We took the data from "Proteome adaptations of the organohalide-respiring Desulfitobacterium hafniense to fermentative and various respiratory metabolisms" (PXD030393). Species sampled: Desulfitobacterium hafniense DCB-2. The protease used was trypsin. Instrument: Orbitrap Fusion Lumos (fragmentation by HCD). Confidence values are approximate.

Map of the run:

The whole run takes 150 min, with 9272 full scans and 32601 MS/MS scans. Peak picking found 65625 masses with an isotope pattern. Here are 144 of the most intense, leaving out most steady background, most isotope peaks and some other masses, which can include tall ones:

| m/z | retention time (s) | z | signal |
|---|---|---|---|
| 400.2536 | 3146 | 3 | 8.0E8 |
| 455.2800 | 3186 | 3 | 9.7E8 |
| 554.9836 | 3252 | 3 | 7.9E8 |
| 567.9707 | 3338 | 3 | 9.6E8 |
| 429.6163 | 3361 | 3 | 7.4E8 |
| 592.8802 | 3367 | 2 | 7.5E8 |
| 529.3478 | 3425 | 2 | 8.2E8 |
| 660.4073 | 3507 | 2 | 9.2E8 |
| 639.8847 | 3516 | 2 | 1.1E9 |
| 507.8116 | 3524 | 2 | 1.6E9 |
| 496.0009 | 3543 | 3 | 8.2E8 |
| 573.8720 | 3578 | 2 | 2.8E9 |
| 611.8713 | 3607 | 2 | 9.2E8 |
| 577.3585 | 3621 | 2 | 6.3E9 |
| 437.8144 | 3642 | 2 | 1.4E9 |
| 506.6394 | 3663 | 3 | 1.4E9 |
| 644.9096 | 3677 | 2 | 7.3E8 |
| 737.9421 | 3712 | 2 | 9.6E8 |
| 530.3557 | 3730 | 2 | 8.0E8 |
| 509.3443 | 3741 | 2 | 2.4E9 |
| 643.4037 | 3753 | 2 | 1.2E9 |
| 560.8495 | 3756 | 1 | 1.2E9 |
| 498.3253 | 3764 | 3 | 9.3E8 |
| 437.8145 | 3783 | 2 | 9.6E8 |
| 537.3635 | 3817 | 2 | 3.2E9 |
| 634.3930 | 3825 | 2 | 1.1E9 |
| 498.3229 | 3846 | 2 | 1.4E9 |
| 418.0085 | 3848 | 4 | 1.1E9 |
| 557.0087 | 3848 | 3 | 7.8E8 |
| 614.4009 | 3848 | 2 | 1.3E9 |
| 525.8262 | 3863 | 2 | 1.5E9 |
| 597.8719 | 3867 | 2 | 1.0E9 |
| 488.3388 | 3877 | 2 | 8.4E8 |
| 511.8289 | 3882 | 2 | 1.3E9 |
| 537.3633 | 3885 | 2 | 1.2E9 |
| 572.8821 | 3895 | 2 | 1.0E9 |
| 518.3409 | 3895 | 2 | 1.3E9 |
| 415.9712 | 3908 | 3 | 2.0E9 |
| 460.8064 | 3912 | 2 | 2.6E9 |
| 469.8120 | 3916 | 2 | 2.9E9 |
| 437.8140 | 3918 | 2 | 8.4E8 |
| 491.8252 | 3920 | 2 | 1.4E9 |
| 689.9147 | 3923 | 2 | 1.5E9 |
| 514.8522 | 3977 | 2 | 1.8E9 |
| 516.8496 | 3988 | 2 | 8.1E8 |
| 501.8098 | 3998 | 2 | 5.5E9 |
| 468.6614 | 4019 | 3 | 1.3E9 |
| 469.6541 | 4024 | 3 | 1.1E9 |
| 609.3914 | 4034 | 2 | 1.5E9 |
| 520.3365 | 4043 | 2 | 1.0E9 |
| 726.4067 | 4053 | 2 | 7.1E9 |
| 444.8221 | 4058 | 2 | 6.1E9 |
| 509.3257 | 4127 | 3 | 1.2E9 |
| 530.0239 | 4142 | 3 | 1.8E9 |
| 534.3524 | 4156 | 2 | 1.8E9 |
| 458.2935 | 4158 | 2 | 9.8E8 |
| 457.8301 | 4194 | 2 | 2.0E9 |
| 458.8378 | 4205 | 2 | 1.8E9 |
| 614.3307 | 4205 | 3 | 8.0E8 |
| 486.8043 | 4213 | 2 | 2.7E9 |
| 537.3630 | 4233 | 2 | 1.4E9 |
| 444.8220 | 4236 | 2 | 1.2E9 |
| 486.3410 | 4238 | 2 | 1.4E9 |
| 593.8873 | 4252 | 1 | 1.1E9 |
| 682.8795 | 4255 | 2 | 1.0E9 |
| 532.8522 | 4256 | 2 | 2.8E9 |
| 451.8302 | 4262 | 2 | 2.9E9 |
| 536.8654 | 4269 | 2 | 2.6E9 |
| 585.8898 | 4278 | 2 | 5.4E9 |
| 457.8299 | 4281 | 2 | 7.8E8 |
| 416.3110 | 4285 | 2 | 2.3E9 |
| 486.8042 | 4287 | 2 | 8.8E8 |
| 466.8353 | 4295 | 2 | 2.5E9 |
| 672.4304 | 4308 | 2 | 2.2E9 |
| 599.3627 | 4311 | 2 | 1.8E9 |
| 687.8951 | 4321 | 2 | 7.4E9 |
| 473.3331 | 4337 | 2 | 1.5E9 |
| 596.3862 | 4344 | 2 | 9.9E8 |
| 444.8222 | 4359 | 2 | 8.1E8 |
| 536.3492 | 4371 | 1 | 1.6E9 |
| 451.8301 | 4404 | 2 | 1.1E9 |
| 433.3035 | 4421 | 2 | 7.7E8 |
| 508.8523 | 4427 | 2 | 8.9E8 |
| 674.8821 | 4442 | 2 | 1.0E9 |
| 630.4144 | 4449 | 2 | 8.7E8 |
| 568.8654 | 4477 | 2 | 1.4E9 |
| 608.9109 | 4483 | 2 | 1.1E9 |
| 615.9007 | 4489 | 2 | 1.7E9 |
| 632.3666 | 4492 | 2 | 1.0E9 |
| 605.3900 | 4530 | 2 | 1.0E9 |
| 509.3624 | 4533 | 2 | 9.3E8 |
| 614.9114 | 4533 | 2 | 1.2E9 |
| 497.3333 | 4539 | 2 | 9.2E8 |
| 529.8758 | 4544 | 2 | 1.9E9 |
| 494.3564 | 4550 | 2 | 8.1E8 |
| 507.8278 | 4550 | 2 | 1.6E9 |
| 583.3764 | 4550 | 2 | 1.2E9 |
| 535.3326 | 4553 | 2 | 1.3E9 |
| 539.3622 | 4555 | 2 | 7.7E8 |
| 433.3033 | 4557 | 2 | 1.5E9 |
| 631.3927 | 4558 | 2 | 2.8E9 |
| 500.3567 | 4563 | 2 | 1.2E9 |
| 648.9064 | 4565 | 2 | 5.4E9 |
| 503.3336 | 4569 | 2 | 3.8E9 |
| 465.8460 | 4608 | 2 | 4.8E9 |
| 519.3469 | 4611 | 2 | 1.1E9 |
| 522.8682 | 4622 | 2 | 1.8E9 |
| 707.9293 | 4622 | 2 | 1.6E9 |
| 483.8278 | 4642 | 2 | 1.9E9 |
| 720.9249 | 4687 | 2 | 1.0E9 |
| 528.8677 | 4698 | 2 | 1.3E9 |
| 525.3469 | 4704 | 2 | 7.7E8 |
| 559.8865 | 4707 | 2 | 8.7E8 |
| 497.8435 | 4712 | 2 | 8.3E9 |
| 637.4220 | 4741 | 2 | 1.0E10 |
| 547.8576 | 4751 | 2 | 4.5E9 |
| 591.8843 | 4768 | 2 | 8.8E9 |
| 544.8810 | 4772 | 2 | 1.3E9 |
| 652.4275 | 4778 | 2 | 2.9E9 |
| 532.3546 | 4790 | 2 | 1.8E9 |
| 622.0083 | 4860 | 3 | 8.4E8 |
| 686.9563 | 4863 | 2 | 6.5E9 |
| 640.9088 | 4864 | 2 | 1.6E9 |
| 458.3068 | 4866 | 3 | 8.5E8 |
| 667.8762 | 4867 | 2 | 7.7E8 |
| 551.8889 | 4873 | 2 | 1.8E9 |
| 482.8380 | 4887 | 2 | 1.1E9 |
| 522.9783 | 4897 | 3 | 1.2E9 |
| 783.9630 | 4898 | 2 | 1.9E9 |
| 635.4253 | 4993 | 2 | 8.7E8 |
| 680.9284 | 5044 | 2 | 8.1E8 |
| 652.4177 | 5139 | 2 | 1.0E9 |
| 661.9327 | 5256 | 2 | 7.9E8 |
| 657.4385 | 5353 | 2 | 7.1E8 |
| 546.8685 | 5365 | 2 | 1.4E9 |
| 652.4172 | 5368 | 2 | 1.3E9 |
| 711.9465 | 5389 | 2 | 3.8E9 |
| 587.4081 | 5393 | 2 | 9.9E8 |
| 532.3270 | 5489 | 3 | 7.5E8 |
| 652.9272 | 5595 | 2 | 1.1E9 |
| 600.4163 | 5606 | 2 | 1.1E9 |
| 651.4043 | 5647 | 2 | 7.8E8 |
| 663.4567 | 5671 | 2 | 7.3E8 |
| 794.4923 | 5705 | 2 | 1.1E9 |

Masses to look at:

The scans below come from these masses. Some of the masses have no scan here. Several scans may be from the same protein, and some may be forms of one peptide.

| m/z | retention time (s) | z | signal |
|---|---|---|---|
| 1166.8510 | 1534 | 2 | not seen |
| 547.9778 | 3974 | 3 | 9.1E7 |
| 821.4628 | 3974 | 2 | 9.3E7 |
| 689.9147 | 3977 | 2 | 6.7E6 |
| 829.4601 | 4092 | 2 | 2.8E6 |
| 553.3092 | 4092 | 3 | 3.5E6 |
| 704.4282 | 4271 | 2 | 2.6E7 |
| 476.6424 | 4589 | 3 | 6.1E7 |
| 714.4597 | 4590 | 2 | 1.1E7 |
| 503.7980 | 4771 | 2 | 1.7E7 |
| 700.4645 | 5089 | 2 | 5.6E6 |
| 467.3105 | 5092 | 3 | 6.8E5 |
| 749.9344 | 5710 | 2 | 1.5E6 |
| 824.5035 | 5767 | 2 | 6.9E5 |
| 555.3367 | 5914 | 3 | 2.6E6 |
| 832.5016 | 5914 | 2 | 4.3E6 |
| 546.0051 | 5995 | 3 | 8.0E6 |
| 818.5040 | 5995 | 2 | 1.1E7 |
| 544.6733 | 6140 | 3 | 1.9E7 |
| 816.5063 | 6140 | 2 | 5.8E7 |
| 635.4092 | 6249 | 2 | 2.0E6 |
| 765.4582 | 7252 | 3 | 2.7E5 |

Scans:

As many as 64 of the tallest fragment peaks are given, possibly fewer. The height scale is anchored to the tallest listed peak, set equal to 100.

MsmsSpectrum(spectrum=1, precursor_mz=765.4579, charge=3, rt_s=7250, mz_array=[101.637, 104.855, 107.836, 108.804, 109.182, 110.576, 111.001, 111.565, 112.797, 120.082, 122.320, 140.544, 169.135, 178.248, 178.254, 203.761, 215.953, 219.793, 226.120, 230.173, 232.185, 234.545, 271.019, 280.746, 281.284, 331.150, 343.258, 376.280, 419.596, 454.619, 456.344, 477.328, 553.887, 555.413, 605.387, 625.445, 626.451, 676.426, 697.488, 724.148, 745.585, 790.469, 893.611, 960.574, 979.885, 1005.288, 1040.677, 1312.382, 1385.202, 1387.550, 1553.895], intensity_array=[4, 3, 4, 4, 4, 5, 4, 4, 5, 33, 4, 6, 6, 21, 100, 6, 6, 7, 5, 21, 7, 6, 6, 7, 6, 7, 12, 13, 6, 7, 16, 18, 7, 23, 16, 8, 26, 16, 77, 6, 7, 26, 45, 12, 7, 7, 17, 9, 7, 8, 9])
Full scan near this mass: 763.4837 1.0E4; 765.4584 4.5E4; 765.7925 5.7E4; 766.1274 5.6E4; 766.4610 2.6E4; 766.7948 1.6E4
Peptide: [TMT6plex]-IIVAAPVFFM[Oxidation]GINAQTK[TMT6plex] (0.99)
Protein: NADPH-dependent FMN reductase (Dhaf_2817, B8FXC2)
Ion assignments: 697.488 (b5); 893.611 (b7); 120.082 (immonium F); 790.469 (y5); 626.451 (b4); 555.413 (b3); 230.173 (cleaved tag); 477.328 (y2); 1040.677 (b8); 456.344 (b2); 676.426 (y4); 605.387 (y3); 376.280 (y1); 343.258 (b1); 960.574 (y7)

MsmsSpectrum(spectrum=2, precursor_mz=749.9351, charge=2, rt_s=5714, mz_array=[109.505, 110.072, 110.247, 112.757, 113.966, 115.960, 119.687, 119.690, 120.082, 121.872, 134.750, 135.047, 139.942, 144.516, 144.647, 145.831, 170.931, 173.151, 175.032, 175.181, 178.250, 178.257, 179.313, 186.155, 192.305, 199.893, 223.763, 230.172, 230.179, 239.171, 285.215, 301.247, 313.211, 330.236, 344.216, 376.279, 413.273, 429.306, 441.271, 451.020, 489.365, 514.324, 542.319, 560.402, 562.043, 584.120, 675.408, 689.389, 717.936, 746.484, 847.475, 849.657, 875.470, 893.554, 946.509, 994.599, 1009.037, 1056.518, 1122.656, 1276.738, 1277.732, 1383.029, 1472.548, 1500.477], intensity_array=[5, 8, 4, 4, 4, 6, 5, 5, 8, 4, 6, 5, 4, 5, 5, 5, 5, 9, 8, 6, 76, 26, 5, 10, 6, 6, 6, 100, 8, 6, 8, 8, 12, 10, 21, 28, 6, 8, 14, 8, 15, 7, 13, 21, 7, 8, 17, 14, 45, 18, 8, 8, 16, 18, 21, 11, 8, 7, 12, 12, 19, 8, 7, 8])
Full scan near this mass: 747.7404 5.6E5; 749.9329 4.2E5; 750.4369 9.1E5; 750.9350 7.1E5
Peptide: [TMT6plex]-M[Oxidation]QTFWALK[TMT6plex] (0.99)
Protein: NADPH-dependent FMN reductase (Dhaf_2817, B8FXC2)
Ion assignments: 230.172 (cleaved tag); 717.936 (precursor-CH4SO++); 376.279 (y1); 946.509 (b6-CH4SO); 560.402 (y3); 893.554 (y5); 746.484 (y4); 875.470 (b5-CH4SO); 489.365 (y2); 441.271 (b2-CH4SO); 689.389 (b4-CH4SO); 542.319 (b3-CH4SO); 1122.656 (y7); 994.599 (y6); 120.082 (immonium F)

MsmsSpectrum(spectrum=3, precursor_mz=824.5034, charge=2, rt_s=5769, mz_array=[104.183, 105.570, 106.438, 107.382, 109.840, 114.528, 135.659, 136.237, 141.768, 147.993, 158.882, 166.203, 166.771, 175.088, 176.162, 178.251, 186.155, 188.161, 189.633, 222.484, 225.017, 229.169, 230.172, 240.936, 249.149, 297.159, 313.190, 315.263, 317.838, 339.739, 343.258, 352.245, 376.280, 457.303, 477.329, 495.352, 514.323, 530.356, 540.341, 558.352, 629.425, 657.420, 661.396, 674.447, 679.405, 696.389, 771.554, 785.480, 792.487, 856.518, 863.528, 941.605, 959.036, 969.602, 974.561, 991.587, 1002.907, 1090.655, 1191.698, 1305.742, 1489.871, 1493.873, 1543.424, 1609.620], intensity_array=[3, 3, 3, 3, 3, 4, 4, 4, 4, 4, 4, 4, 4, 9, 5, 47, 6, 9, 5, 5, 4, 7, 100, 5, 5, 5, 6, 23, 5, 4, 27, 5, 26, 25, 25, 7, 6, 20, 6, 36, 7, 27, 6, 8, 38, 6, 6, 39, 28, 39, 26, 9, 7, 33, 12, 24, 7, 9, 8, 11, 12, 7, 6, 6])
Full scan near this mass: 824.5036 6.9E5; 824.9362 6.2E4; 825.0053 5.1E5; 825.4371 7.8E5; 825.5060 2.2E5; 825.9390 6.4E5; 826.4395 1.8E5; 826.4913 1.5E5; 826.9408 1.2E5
Peptide: [TMT6plex]-INTVQALW[Oxidation]TK[TMT6plex] (0.90)
Protein: Chaperone protein HtpG (htpG, Q24VT7)
Ion assignments: 230.172 (cleaved tag); 856.518 (b6); 785.480 (b5); 679.405 (y3); 558.352 (b3); 969.602 (b7); 792.487 (y4); 343.258 (b1); 657.420 (b4); 863.528 (y5); 376.280 (y1); 477.329 (y2); 457.303 (b2); 991.587 (y6); 315.263 (a1); 530.356 (a3); 974.561 (y6-NH3); 1305.742 (y9); 941.605 (a7); 1090.655 (y7); 1191.698 (y8); 629.425 (a4); 661.396 (y3-H2O); 313.190 (internal QAL); 540.341 (b3-H2O)

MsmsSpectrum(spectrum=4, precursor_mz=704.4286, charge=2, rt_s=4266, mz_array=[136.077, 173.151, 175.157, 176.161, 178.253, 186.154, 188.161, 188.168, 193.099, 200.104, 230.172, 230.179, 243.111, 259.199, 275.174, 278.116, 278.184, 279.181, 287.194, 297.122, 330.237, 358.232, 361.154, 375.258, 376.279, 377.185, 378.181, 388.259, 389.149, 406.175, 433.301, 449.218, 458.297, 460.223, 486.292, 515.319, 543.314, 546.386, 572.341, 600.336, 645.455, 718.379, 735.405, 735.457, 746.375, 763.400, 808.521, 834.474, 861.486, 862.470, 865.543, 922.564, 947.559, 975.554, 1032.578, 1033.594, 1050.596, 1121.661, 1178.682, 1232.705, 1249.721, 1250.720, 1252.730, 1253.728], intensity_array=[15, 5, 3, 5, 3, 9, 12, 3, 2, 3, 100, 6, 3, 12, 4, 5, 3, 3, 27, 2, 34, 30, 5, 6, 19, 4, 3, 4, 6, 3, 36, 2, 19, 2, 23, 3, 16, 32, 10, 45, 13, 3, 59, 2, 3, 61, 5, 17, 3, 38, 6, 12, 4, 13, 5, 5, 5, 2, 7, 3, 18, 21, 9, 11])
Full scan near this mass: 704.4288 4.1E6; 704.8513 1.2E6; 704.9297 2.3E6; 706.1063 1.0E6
Peptide: [TMT6plex]-GAQGGYVLGK[TMT6plex] (0.99)
Protein: Transcriptional regulator, BadM/Rrf2 family (Dhaf_3582, B8FQR2)
Ion assignments: 230.172 (cleaved tag); 763.400 (b6); 735.405 (a6); 600.336 (b5); 862.470 (b7); 433.301 (y2); 330.237 (a2); 546.386 (y3); 358.232 (b2); 287.194 (b1); 486.292 (b3); 376.279 (y1); 458.297 (a3); 834.474 (a7); 543.314 (b4); 136.077 (immonium Y); 645.455 (y4); 975.554 (b8); 922.564 (y7); 259.199 (a1); 572.341 (a5); 865.543 (y6); 1033.594 (y8-NH3); 1032.578 (b9); 278.116 (internal GGY); 808.521 (y5); 947.559 (a8); 377.185 (internal GGYV); 406.175 (internal QGGY); 515.319 (a4); 200.104 (internal AQ); 746.375 (b6-NH3); 243.111 (internal QGG); 1121.661 (y9)

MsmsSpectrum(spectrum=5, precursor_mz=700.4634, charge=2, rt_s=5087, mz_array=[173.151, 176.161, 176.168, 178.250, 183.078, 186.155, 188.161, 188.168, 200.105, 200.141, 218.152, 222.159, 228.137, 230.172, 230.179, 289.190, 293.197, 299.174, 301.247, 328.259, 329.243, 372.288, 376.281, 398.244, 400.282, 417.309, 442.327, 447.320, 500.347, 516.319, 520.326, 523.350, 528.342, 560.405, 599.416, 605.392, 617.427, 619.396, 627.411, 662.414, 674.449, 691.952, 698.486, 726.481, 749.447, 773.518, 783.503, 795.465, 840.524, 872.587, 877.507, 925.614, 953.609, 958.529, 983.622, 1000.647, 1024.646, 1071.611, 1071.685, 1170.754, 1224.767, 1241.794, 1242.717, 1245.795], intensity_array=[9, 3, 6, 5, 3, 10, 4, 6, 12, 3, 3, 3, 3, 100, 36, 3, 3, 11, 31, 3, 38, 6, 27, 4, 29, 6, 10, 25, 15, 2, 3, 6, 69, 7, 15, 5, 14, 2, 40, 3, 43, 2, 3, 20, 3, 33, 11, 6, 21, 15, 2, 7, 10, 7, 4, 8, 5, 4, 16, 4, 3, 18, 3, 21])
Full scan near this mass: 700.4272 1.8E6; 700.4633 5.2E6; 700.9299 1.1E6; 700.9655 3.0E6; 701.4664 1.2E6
Peptide: [TMT6plex]-VAQVVGGIAK[TMT6plex] (0.99)
Protein: Phosphoribosylformylglycinamidine cyclo-ligase (purM, B8FP03)
Ion assignments: 230.172 (cleaved tag); 528.342 (b3); 674.449 (y5); 627.411 (b4); 329.243 (b1); 773.518 (y6); 301.247 (a1); 400.282 (b2); 376.281 (y1); 447.320 (y2); 840.524 (b7); 726.481 (b5); 1071.685 (y9); 500.347 (a3); 599.416 (y4-H2O); 872.587 (y7); 617.427 (y4); 200.105 (internal AQ); 299.174 (internal AQV); 783.503 (b6); 953.609 (b8); 1000.647 (y8); 925.614 (a8); 560.405 (y3); 372.288 (a2); 1024.646 (b9); 983.622 (y8-NH3); 398.244 (internal AQVV); 698.486 (a5); 200.141 (internal QV-CO); 228.137 (internal QV); 691.952 (precursor-NH3++)
Probable second peptide in the scan: [TMT6plex]-VLYGSQFK[TMT6plex] (2+), giving 442.327 (b2); 523.350 (y2); 605.392 (b3); 662.414 (b4); 749.447 (b5); 795.465 (y5); 877.507 (b6); 958.529 (y6); 1071.611 (y7)

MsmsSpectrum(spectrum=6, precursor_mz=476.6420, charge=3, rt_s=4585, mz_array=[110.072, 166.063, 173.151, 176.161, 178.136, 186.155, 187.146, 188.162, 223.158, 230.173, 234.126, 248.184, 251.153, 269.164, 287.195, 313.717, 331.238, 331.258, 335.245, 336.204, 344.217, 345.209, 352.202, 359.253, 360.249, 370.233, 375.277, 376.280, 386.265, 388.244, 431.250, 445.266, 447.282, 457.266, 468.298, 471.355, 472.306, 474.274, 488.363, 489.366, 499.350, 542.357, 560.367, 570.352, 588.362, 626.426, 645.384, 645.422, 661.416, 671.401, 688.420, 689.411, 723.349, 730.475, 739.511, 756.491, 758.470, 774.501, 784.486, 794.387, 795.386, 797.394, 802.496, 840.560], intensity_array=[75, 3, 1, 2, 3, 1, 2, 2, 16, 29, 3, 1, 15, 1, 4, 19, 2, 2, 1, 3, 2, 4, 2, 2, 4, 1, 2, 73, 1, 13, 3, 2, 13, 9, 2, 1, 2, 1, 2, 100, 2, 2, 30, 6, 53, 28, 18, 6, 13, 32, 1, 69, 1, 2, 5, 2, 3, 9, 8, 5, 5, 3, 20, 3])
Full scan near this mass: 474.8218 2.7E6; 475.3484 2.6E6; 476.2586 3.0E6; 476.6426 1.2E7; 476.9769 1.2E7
Peptide: [TMT6plex]-GTSITLHLK[TMT6plex] (0.99)
Protein: Chaperone protein HtpG (htpG, Q24VT7)
Ion assignments: 489.366 (y2); 110.072 (immonium H); 376.280 (y1); 689.411 (b5); 588.362 (b4); 671.401 (b5-H2O); 560.367 (a4); 230.173 (cleaved tag); 626.426 (y3); 802.496 (b6); 313.717 (y3++); 223.158 (internal LH-CO); 251.153 (internal LH); 661.416 (a5); 447.282 (a3); 388.244 (b2); 774.501 (a6); 457.266 (b3-H2O); 784.486 (b6-H2O); 570.352 (b4-H2O); 739.511 (y4); 287.195 (b1); 360.249 (a2); 840.560 (y5); 352.202 (internal TLH); 359.253 (y1-NH3); 370.233 (b2-H2O); 471.355 (y2-H2O)

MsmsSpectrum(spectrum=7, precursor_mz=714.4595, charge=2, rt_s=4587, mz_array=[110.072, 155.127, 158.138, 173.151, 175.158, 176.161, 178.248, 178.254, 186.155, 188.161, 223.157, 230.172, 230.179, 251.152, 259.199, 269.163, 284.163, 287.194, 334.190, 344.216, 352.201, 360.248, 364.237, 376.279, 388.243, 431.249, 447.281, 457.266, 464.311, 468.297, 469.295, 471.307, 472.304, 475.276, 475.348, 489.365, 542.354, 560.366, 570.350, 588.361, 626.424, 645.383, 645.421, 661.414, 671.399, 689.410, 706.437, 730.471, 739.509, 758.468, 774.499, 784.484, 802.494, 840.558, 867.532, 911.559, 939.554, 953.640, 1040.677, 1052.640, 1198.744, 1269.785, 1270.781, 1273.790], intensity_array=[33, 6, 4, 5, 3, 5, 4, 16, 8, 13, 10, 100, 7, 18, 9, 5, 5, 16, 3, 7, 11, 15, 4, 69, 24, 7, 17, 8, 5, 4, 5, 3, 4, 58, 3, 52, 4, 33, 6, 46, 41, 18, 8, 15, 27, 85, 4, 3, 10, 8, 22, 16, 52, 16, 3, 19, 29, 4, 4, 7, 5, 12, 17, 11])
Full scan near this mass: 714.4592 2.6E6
The same neutral mass as scan 6, in a different charge state and at about the same time. Recurring here: scan 6's b4, b5, b6, y1, y2, y3, y4 and y5.
Peptide: [TMT6plex]-GTSITLHLK[TMT6plex] (0.99)
Protein: Chaperone protein HtpG (htpG, Q24VT7)
Ion assignments: 230.172 (cleaved tag); 689.410 (b5); 376.279 (y1); 475.276 (b3); 802.494 (b6); 489.365 (y2); 588.361 (b4); 626.424 (y3); 110.072 (immonium H); 560.366 (a4); 939.554 (b7); 671.399 (b5-H2O); 388.243 (b2); 774.499 (a6); 911.559 (a7); 251.152 (internal LH); 447.281 (a3); 287.194 (b1); 784.484 (b6-H2O); 840.558 (y5); 360.248 (a2); 661.414 (a5); 352.201 (internal TLH); 223.157 (internal LH-CO); 739.509 (y4); 259.199 (a1); 457.266 (b3-H2O); 1052.640 (b8); 570.350 (b4-H2O); 364.237 (internal LHL); 953.640 (y6); 1040.677 (y7); 334.190 (internal TLH-H2O)

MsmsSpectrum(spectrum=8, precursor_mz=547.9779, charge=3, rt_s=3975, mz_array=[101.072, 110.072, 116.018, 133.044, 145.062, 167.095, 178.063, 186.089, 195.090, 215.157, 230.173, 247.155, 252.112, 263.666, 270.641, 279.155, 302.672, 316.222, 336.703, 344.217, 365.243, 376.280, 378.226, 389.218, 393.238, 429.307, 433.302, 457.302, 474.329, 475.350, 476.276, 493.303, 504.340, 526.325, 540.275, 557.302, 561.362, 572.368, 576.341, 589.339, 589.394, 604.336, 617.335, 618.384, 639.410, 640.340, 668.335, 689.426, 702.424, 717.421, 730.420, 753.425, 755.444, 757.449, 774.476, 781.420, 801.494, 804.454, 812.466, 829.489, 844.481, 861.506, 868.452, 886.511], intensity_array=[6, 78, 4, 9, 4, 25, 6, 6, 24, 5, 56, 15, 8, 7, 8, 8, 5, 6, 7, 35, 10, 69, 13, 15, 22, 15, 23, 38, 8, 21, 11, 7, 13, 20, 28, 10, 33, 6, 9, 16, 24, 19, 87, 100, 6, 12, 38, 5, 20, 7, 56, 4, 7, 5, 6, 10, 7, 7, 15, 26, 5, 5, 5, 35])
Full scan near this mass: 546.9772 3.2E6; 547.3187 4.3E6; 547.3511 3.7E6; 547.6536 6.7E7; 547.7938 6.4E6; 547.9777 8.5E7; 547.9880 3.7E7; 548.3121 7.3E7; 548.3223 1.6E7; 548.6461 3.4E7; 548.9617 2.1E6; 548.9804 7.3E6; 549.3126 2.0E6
Peptide: [TMT6plex]-YM[Oxidation]QLSGQNVK[TMT6plex] (0.99)
Protein: Chaperone protein HtpG (htpG, Q24VT7)
Ion assignments: 376.280 (y1); 230.173 (cleaved tag); 668.335 (b3); 540.275 (b2); 589.394 (y3); 393.238 (b1); 475.350 (y2); 604.336 (b3-CH4SO); 640.340 (a3); 476.276 (b2-CH4SO); 781.420 (b4); 365.243 (a1); 717.421 (b4-CH4SO); 804.454 (b5-CH4SO); 774.476 (y5); 101.072 (immonium Q); 572.368 (y3-NH3); 861.506 (y6); 868.452 (b5); 757.449 (y5-NH3); 844.481 (y6-NH3); 753.425 (a4)
Probable second peptide in the scan: [TMT6plex]-NIC[Carbamidomethyl]LVGHGGAGK[TMT6plex] (3+), giving 433.302 (y2); 457.302 (b2); 504.340 (y3); 561.362 (y4); 617.335 (b3); 618.384 (y5); 730.420 (b4); 755.444 (y6); 812.466 (y7); 829.489 (b5); 886.511 (b6)

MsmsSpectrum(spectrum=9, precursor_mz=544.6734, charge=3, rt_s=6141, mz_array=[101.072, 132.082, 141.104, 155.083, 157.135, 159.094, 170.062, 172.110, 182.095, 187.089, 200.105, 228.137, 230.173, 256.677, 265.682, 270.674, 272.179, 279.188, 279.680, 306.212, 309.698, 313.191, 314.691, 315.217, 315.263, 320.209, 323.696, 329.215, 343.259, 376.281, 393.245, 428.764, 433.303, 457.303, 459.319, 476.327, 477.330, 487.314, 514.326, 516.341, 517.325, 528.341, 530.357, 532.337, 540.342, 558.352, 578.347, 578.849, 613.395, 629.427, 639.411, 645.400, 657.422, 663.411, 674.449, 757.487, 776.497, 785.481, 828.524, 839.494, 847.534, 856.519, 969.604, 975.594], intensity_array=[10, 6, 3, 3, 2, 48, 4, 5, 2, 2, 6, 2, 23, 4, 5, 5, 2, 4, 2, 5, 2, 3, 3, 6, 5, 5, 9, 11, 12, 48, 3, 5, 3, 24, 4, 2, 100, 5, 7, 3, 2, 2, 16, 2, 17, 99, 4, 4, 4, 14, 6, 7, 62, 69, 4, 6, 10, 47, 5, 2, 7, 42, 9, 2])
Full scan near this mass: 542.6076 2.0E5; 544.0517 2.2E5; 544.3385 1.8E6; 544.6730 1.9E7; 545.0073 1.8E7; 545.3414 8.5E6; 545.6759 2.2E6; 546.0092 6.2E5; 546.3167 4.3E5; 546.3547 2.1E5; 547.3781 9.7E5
Relative to scan 3, the neutral mass is about 15.99 Da lighter. Recurring here: that scan's b2, b3, b4, b5, b6, b7, y1 and y2. Moved by the same mass: scan 3's y3 to 663.411, y4 to 776.497, y5 to 847.534, y6 to 975.594.
Peptide: [TMT6plex]-INTVQALWTK[TMT6plex] (0.99)
Protein: Chaperone protein HtpG (htpG, Q24VT7)
Ion assignments: 477.330 (y2); 558.352 (b3); 663.411 (y3); 657.422 (b4); 159.094 (immonium W); 376.281 (y1); 785.481 (b5); 856.519 (b6); 457.303 (b2); 230.173 (cleaved tag); 540.342 (b3-H2O); 530.357 (a3); 629.427 (a4); 343.259 (b1); 101.072 (immonium Q); 776.497 (y4); 323.696 (y3-NH3++); 969.604 (b7); 645.400 (y3-H2O); 847.534 (y5); 757.487 (a5); 200.105 (internal QA); 639.411 (b4-H2O); 315.263 (a1); 828.524 (a6); 172.110 (internal QA-CO); 459.319 (y2-H2O); 313.191 (internal QAL); 975.594 (y6); 839.494 (b6-NH3); 228.137 (internal VQ)

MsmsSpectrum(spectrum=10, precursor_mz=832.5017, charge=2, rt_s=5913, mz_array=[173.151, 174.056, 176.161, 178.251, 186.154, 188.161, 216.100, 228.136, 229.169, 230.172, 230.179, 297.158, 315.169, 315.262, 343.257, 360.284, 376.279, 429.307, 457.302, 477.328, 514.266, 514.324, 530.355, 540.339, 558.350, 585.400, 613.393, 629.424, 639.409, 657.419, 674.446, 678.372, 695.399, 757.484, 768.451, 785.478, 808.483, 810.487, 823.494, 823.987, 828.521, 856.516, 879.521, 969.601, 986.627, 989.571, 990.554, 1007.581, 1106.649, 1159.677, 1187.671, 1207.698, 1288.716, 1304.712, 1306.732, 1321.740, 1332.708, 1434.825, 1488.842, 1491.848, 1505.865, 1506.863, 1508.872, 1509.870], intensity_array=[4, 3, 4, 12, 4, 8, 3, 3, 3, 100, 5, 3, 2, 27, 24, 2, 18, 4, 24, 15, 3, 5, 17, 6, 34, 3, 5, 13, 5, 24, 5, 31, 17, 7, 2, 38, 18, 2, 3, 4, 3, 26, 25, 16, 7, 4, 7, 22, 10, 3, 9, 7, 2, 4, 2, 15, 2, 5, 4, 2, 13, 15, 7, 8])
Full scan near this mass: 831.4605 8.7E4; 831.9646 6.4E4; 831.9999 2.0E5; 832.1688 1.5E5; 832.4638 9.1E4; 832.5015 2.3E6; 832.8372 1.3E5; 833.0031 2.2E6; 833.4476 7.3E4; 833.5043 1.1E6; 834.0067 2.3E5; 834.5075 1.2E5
Against scan 9, this peptide measures about 31.99 Da heavier. The peaks in common include that scan's b2, b3, b4, b5, b6, b7, y1 and y2. Shifted by that mass: scan 9's y3 to 695.399, y4 to 808.483, y5 to 879.521, y6 to 1007.581.
Peptide: [TMT6plex]-INTVQALW[Dioxidation]TK[TMT6plex] (0.90)
Protein: Chaperone protein HtpG (htpG, Q24VT7)
Ion assignments: 230.172 (cleaved tag); 785.478 (b5); 558.350 (b3); 678.372 (y3-NH3); 315.262 (a1); 856.516 (b6); 879.521 (y5); 657.419 (b4); 457.302 (b2); 343.257 (b1); 1007.581 (y6); 808.483 (y4); 376.279 (y1); 695.399 (y3); 530.355 (a3); 969.601 (b7); 1321.740 (y9); 477.328 (y2); 629.424 (a4); 1106.649 (y7); 1187.671 (b8); 990.554 (y6-NH3); 757.484 (a5); 1207.698 (y8); 540.339 (b3-H2O); 639.409 (b4-H2O); 989.571 (y6-H2O); 823.987 (precursor-NH3++); 1304.712 (y9-NH3); 429.307 (a2); 216.100 (internal NT); 828.521 (a6); 297.158 (internal NTV-H2O); 823.494 (precursor-H2O++); 228.136 (internal VQ); 1159.677 (a8); 768.451 (b5-NH3); 1288.716 (b9); 315.169 (internal NTV)

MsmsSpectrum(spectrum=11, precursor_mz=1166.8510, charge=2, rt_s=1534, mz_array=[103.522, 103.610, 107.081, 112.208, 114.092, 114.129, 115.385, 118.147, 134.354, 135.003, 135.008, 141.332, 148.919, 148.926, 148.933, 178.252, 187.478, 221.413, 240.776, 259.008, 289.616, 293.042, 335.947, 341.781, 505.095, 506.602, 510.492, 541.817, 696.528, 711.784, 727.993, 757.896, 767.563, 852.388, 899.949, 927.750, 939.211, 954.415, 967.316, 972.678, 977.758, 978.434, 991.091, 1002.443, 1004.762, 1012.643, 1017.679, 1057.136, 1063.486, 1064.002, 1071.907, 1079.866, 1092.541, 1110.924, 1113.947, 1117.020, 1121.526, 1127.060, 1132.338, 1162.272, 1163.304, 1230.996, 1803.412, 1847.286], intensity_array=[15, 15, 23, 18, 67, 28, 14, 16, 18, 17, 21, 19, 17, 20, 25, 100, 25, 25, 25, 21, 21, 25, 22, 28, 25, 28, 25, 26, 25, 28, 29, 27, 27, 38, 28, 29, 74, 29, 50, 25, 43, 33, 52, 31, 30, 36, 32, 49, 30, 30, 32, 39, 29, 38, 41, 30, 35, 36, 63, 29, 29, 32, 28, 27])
Peptide: unidentified

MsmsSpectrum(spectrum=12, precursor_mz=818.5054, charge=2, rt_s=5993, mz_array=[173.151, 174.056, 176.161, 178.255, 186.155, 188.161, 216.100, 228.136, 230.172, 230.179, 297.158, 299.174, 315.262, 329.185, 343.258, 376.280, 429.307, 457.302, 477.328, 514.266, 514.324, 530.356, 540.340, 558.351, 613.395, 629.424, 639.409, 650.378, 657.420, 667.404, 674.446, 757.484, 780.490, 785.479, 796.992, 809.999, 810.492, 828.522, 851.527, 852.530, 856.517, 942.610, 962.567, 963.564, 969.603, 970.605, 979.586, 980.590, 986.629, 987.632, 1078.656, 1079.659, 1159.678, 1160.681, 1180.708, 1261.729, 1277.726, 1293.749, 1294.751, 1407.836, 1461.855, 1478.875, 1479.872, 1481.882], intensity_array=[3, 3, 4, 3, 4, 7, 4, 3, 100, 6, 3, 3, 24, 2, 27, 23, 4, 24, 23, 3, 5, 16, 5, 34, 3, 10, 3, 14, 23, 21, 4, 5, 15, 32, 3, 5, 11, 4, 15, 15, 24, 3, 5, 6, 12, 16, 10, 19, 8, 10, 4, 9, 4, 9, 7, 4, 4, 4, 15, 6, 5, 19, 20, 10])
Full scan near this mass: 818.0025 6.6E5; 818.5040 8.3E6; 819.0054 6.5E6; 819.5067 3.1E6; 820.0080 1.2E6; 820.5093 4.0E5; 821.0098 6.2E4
Against scan 9, the neutral mass is about 4.00 Da heavier. Recurring here: scan 9's b2, b3, b4, b5, b6, b7, y1 and y2. Shifted by that mass: scan 9's y3 to 667.404, y4 to 780.490, y5 to 851.527, y6 to 979.586.
Peptide: [TMT6plex]-INTVQALW[Trp->Kynurenin]TK[TMT6plex] (0.90)
Protein: Chaperone protein HtpG (htpG, Q24VT7)
Ion assignments: 230.172 (cleaved tag); 558.351 (b3); 785.479 (b5); 343.258 (b1); 457.302 (b2); 856.517 (b6); 315.262 (a1); 376.280 (y1); 477.328 (y2); 657.420 (b4); 667.404 (y3); 530.356 (a3); 852.530 (y5 13C); 851.527 (y5); 780.490 (y4); 650.378 (y3-NH3); 969.603 (b7); 979.586 (y6); 629.424 (a4); 757.484 (a5); 962.567 (y6-NH3); 540.340 (b3-H2O); 1078.656 (y7); 1293.749 (y9); 429.307 (a2); 828.522 (a6); 1159.678 (b8); 216.100 (internal NT); 639.409 (b4-H2O); 299.174 (internal VQA); 228.136 (internal VQ); 329.185 (internal TVQ)

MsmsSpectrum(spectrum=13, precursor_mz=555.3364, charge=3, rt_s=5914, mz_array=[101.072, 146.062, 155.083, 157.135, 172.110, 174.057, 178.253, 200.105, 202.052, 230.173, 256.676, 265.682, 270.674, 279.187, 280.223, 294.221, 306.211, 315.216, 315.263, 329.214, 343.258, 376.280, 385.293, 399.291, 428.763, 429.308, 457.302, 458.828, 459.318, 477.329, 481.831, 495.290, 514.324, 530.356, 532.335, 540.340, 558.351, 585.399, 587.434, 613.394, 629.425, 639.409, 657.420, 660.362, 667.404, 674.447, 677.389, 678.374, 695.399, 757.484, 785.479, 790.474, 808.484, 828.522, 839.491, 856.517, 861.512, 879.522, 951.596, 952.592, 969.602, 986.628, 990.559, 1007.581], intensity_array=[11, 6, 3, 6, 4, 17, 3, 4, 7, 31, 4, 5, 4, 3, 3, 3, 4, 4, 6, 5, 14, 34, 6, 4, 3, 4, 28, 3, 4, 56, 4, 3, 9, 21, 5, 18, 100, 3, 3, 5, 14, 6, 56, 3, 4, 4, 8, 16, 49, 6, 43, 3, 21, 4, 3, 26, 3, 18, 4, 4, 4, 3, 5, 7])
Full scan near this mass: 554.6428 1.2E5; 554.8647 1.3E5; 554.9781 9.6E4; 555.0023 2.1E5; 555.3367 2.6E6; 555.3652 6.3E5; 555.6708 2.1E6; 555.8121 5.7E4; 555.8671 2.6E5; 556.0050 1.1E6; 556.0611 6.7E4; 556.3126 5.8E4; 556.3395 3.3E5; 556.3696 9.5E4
Same neutral mass as scan 10, in a different charge state and at about the same time. Shared peaks include that scan's b6, b7, y1, y2, y3, y4, y5 and y6.
Peptide: [TMT6plex]-INTVQALW[Dioxidation]TK[TMT6plex] (0.90)
Protein: Chaperone protein HtpG (htpG, Q24VT7)
Ion assignments: 558.351 (b3); 477.329 (y2); 657.420 (b4); 695.399 (y3); 785.479 (b5); 376.280 (y1); 230.173 (cleaved tag); 457.302 (b2); 856.517 (b6); 808.484 (y4); 530.356 (a3); 540.340 (b3-H2O); 879.522 (y5); 678.374 (y3-NH3); 629.425 (a4); 343.258 (b1); 101.072 (immonium Q); 677.389 (y3-H2O); 1007.581 (y6); 315.263 (a1); 639.409 (b4-H2O); 757.484 (a5); 990.559 (y6-NH3); 200.105 (internal QA); 459.318 (y2-H2O); 952.592 (b7-H2O 13C); 828.522 (a6); 429.308 (a2); 172.110 (internal QA-CO); 969.602 (b7); 951.596 (b7-H2O); 495.290 (y6-H2O++); 839.491 (b6-NH3); 790.474 (y4-H2O); 861.512 (y5-H2O)

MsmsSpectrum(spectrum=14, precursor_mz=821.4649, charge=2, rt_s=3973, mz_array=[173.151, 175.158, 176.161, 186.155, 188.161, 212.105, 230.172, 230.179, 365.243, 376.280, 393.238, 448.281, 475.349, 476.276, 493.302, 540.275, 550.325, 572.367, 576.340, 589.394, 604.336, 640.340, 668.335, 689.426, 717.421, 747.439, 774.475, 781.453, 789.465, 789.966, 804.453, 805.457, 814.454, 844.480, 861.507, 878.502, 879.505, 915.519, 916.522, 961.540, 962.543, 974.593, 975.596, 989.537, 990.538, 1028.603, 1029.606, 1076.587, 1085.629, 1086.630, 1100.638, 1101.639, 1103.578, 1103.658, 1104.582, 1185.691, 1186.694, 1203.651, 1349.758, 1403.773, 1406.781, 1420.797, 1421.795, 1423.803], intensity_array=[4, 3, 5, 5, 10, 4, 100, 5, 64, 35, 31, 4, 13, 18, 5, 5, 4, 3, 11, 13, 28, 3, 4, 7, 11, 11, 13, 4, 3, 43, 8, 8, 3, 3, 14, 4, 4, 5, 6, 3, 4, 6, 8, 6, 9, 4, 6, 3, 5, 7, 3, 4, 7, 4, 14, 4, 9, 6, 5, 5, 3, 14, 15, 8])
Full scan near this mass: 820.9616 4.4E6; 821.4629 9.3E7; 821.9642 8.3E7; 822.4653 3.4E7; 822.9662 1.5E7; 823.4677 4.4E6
Same neutral mass as scan 8, in a different charge state and at about the same time. The peaks in common include scan 8's b1, b2, b3, y1, y2, y3, y5 and y6.
Peptide: [TMT6plex]-YM[Oxidation]QLSGQNVK[TMT6plex] (0.99)
Protein: Chaperone protein HtpG (htpG, Q24VT7)
Ion assignments: 230.172 (cleaved tag); 365.243 (a1); 376.280 (y1); 393.238 (b1); 604.336 (b3-CH4SO); 476.276 (b2-CH4SO); 861.507 (y6); 589.394 (y3); 774.475 (y5); 475.349 (y2); 717.421 (b4-CH4SO); 805.457 (b5-CH4SO 13C); 804.453 (b5-CH4SO); 1103.578 (b8-CH4SO); 989.537 (b7-CH4SO); 974.593 (y7); 1085.629 (y8-NH3); 540.275 (b2); 668.335 (b3); 1185.691 (y9-CH4SO); 844.480 (y6-NH3); 572.367 (y3-NH3); 640.340 (a3); 789.465 (precursor-CH4SO++)

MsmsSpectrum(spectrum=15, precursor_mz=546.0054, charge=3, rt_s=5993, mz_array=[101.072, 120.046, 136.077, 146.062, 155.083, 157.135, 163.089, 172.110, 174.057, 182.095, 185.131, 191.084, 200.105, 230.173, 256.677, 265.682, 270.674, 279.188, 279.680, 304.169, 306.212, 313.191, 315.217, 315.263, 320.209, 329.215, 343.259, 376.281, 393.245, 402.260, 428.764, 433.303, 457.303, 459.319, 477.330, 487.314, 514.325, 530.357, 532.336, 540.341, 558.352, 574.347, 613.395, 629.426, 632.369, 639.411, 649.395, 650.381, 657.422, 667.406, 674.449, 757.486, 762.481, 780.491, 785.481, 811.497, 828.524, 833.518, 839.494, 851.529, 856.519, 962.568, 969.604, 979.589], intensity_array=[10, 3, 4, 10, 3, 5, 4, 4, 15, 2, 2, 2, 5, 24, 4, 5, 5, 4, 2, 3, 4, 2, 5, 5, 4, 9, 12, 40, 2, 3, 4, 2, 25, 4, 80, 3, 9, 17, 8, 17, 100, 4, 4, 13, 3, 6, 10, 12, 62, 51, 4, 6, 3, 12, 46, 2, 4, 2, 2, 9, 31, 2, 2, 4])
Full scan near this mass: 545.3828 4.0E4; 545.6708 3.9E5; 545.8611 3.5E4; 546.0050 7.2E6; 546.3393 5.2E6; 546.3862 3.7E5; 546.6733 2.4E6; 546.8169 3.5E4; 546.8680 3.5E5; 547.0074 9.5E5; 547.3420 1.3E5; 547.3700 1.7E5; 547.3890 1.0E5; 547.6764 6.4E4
The same neutral mass as scan 12, at another charge and at about the same time. Shared peaks include that scan's b6, b7, y1, y2, y3, y4, y5 and y6.
Peptide: [TMT6plex]-INTVQALW[Trp->Kynurenin]TK[TMT6plex] (0.90)
Protein: Chaperone protein HtpG (htpG, Q24VT7)
Ion assignments: 558.352 (b3); 477.330 (y2); 657.422 (b4); 667.406 (y3); 785.481 (b5); 376.281 (y1); 856.519 (b6); 457.303 (b2); 230.173 (cleaved tag); 540.341 (b3-H2O); 530.357 (a3); 629.426 (a4); 343.259 (b1); 780.491 (y4); 650.381 (y3-NH3); 649.395 (y3-H2O); 101.072 (immonium Q); 851.529 (y5); 639.411 (b4-H2O); 757.486 (a5); 157.135 (internal AL-CO); 200.105 (internal QA); 315.263 (a1); 828.524 (a6); 172.110 (internal QA-CO); 459.319 (y2-H2O); 979.589 (y6); 304.169 (internal LW[Trp->Kynurenin]); 762.481 (y4-H2O); 969.604 (b7); 839.494 (b6-NH3); 313.191 (internal QAL); 185.131 (internal AL); 833.518 (y5-H2O); 962.568 (y6-NH3)

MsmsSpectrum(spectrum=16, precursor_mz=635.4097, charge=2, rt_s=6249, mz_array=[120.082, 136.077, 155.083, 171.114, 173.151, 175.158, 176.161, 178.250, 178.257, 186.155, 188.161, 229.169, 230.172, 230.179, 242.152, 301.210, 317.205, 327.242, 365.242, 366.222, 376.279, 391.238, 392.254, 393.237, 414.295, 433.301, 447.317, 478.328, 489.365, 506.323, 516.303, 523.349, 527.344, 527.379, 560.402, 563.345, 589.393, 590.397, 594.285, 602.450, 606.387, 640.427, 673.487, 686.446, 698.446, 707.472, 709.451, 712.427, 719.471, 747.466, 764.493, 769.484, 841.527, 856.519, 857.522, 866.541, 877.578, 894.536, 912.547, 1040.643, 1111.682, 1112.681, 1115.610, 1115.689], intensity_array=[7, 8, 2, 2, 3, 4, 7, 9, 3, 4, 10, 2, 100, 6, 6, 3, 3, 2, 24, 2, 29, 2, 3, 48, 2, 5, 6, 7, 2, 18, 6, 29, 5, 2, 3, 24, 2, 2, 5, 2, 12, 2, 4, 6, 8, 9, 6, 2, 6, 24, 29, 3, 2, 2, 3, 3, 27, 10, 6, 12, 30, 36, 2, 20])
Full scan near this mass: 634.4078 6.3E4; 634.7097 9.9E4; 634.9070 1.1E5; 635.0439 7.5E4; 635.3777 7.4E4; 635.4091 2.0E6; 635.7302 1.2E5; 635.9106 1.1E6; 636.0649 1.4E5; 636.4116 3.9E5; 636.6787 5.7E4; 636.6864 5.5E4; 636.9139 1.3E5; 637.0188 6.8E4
Peptide: [TMT6plex]-YLGALFK[TMT6plex] (0.95)
Protein: Stage 0 sporulation protein A homolog (Dhaf_3979, B8FSX6)
Ion assignments: 230.172 (cleaved tag); 393.237 (b1); 764.493 (y5); 376.279 (y1); 523.349 (y2); 877.578 (y6); 747.466 (b5); 563.345 (b3); 365.242 (a1); 506.323 (b2); 894.536 (b6); 707.472 (y4); 136.077 (immonium Y); 478.328 (a2); 120.082 (immonium F); 242.152 (internal LGA); 719.471 (a5); 866.541 (a6); 171.114 (internal LG)

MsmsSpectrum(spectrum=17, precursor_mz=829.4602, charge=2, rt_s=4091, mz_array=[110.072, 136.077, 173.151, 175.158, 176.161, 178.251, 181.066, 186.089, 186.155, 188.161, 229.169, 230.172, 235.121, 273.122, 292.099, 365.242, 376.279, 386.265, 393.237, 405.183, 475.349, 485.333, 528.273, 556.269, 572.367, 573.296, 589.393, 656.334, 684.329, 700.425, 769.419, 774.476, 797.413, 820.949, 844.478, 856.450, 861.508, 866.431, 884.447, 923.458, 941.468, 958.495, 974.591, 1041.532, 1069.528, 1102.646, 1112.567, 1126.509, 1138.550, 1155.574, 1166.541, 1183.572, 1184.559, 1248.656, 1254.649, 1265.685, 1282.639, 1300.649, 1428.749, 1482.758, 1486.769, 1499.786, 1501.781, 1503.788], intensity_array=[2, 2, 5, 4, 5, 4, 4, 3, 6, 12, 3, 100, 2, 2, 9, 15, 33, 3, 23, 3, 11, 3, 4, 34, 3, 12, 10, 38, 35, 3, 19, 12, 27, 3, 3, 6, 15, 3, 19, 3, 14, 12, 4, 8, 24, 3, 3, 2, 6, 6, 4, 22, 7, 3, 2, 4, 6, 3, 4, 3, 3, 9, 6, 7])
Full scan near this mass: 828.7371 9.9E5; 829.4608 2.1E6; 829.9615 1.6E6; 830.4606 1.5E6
Against scan 14, the neutral mass is about 15.99 Da heavier. Shared peaks include that scan's b1, y1, y2, y3, y5, y6 and y7. Moved by the same mass: scan 14's b2 to 556.269, b3 to 684.329.
Peptide: [TMT6plex]-YM[Dioxidation]QLSGQNVK[TMT6plex] (0.90)
Protein: Chaperone protein HtpG (htpG, Q24VT7)
Ion assignments: 230.172 (cleaved tag); 656.334 (a3); 684.329 (b3); 556.269 (b2); 376.279 (y1); 797.413 (b4); 1069.528 (b7); 393.237 (b1); 1183.572 (b8); 769.419 (a4); 884.447 (b5); 365.242 (a1); 861.508 (y6); 941.468 (b6); 774.476 (y5); 475.349 (y2); 589.393 (y3); 292.099 (internal M[Dioxidation]Q); 1041.532 (a7); 856.450 (a5); 1282.639 (b9); 1155.574 (a8); 974.591 (y7); 528.273 (a2); 1166.541 (b8-NH3); 1265.685 (y9); 923.458 (b6-H2O); 700.425 (y4-NH3); 866.431 (b5-H2O); 1102.646 (y8); 405.183 (internal M[Dioxidation]QL); 820.949 (precursor-NH3++); 572.367 (y3-NH3); 186.089 (internal GQ); 1248.656 (y9-NH3); 844.478 (y6-NH3); 273.122 (internal SGQ); 136.077 (immonium Y); 1254.649 (a9)

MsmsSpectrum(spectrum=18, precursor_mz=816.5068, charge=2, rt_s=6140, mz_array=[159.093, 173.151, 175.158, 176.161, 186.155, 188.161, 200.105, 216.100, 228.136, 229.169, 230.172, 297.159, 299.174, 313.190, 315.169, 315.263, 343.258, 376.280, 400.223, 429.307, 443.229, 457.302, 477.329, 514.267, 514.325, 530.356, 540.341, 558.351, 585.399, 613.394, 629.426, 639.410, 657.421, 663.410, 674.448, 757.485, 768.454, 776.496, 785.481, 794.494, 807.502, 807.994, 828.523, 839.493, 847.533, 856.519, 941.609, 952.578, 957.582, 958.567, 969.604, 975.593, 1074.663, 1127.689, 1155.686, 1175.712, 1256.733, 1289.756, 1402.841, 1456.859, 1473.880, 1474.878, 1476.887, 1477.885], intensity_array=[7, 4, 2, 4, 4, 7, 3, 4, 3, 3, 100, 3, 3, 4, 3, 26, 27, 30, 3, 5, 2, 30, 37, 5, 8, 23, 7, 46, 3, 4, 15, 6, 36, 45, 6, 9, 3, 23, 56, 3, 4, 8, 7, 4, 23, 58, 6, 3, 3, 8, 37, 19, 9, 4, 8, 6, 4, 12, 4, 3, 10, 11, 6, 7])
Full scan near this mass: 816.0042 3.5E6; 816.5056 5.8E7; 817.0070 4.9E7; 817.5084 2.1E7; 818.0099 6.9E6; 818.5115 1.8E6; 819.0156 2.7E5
The same neutral mass as scan 9, in a different charge state and at about the same time. The peaks in common include that scan's b6, b7, y1, y2, y3, y4, y5 and y6.
Peptide: [TMT6plex]-INTVQALWTK[TMT6plex] (0.99)
Protein: Chaperone protein HtpG (htpG, Q24VT7)
Ion assignments: 230.172 (cleaved tag); 856.519 (b6); 785.481 (b5); 558.351 (b3); 663.410 (y3); 969.604 (b7); 477.329 (y2); 657.421 (b4); 457.302 (b2); 376.280 (y1); 343.258 (b1); 315.263 (a1); 847.533 (y5); 776.496 (y4); 530.356 (a3); 975.593 (y6); 629.426 (a4); 1289.756 (y9); 1074.663 (y7); 757.485 (a5); 1155.686 (b8); 958.567 (y6-NH3); 807.994 (precursor-NH3++); 828.523 (a6); 159.093 (immonium W); 540.341 (b3-H2O); 941.609 (a7); 639.410 (b4-H2O); 1175.712 (y8); 429.307 (a2); 1127.689 (a8); 216.100 (internal NT); 313.190 (internal QAL); 1256.733 (b9); 807.502 (precursor-H2O++); 839.493 (b6-NH3); 299.174 (internal VQA); 952.578 (b7-NH3); 957.582 (y6-H2O); 297.159 (internal NTV-H2O); 315.169 (internal NTV); 400.223 (internal TVQA); 768.454 (b5-NH3); 200.105 (internal QA); 228.136 (internal VQ); 443.229 (internal NTVQ)

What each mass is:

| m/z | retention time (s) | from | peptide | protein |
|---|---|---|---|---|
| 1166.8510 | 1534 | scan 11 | unassigned | - |
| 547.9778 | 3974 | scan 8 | [TMT6plex]-YM[Oxidation]QLSGQNVK[TMT6plex] | htpG |
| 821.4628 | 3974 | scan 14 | [TMT6plex]-YM[Oxidation]QLSGQNVK[TMT6plex] | htpG |
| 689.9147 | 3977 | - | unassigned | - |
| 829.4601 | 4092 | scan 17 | [TMT6plex]-YM[Dioxidation]QLSGQNVK[TMT6plex] | htpG |
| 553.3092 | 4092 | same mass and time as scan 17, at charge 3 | [TMT6plex]-YM[Dioxidation]QLSGQNVK[TMT6plex] | htpG |
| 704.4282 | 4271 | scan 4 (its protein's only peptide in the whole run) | [TMT6plex]-GAQGGYVLGK[TMT6plex] | Transcriptional regulator, BadM/Rrf2 family (B8FQR2) (rests on one peptide) |
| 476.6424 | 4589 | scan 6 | [TMT6plex]-GTSITLHLK[TMT6plex] | htpG |
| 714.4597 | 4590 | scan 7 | [TMT6plex]-GTSITLHLK[TMT6plex] | htpG |
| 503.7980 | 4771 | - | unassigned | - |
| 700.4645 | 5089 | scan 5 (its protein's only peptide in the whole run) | [TMT6plex]-VAQVVGGIAK[TMT6plex] | purM (rests on one peptide) |
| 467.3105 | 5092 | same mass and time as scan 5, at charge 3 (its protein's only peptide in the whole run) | [TMT6plex]-VAQVVGGIAK[TMT6plex] | purM (rests on one peptide) |
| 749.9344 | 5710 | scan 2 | [TMT6plex]-M[Oxidation]QTFWALK[TMT6plex] | NADPH-dependent FMN reductase (B8FXC2) |
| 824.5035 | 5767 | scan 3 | [TMT6plex]-INTVQALW[Oxidation]TK[TMT6plex] | htpG |
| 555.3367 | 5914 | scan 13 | [TMT6plex]-INTVQALW[Dioxidation]TK[TMT6plex] | htpG |
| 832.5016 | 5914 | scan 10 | [TMT6plex]-INTVQALW[Dioxidation]TK[TMT6plex] | htpG |
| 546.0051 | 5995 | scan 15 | [TMT6plex]-INTVQALW[Trp->Kynurenin]TK[TMT6plex] | htpG |
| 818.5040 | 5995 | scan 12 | [TMT6plex]-INTVQALW[Trp->Kynurenin]TK[TMT6plex] | htpG |
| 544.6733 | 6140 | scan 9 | [TMT6plex]-INTVQALWTK[TMT6plex] | htpG |
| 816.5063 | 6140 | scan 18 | [TMT6plex]-INTVQALWTK[TMT6plex] | htpG |
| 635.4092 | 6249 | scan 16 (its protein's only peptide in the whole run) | [TMT6plex]-YLGALFK[TMT6plex] | Stage 0 sporulation protein A homolog (B8FSX6) (rests on one peptide) |
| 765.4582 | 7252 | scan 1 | [TMT6plex]-IIVAAPVFFM[Oxidation]GINAQTK[TMT6plex] | NADPH-dependent FMN reductase (B8FXC2) |

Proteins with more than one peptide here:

- Scans 1 and 2: 2 peptides of NADPH-dependent FMN reductase (Dhaf_2817, B8FXC2). These scans cover residues 80-96 and 102-109 of its 194 residues.
- Scans 3, 6, 7, 8, 9, 10, 12, 13, 14, 15, 17 and 18: 3 peptides of Chaperone protein HtpG (htpG, Q24VT7). These scans cover residues 48-57, 173-181 and 215-224 of its 614 residues.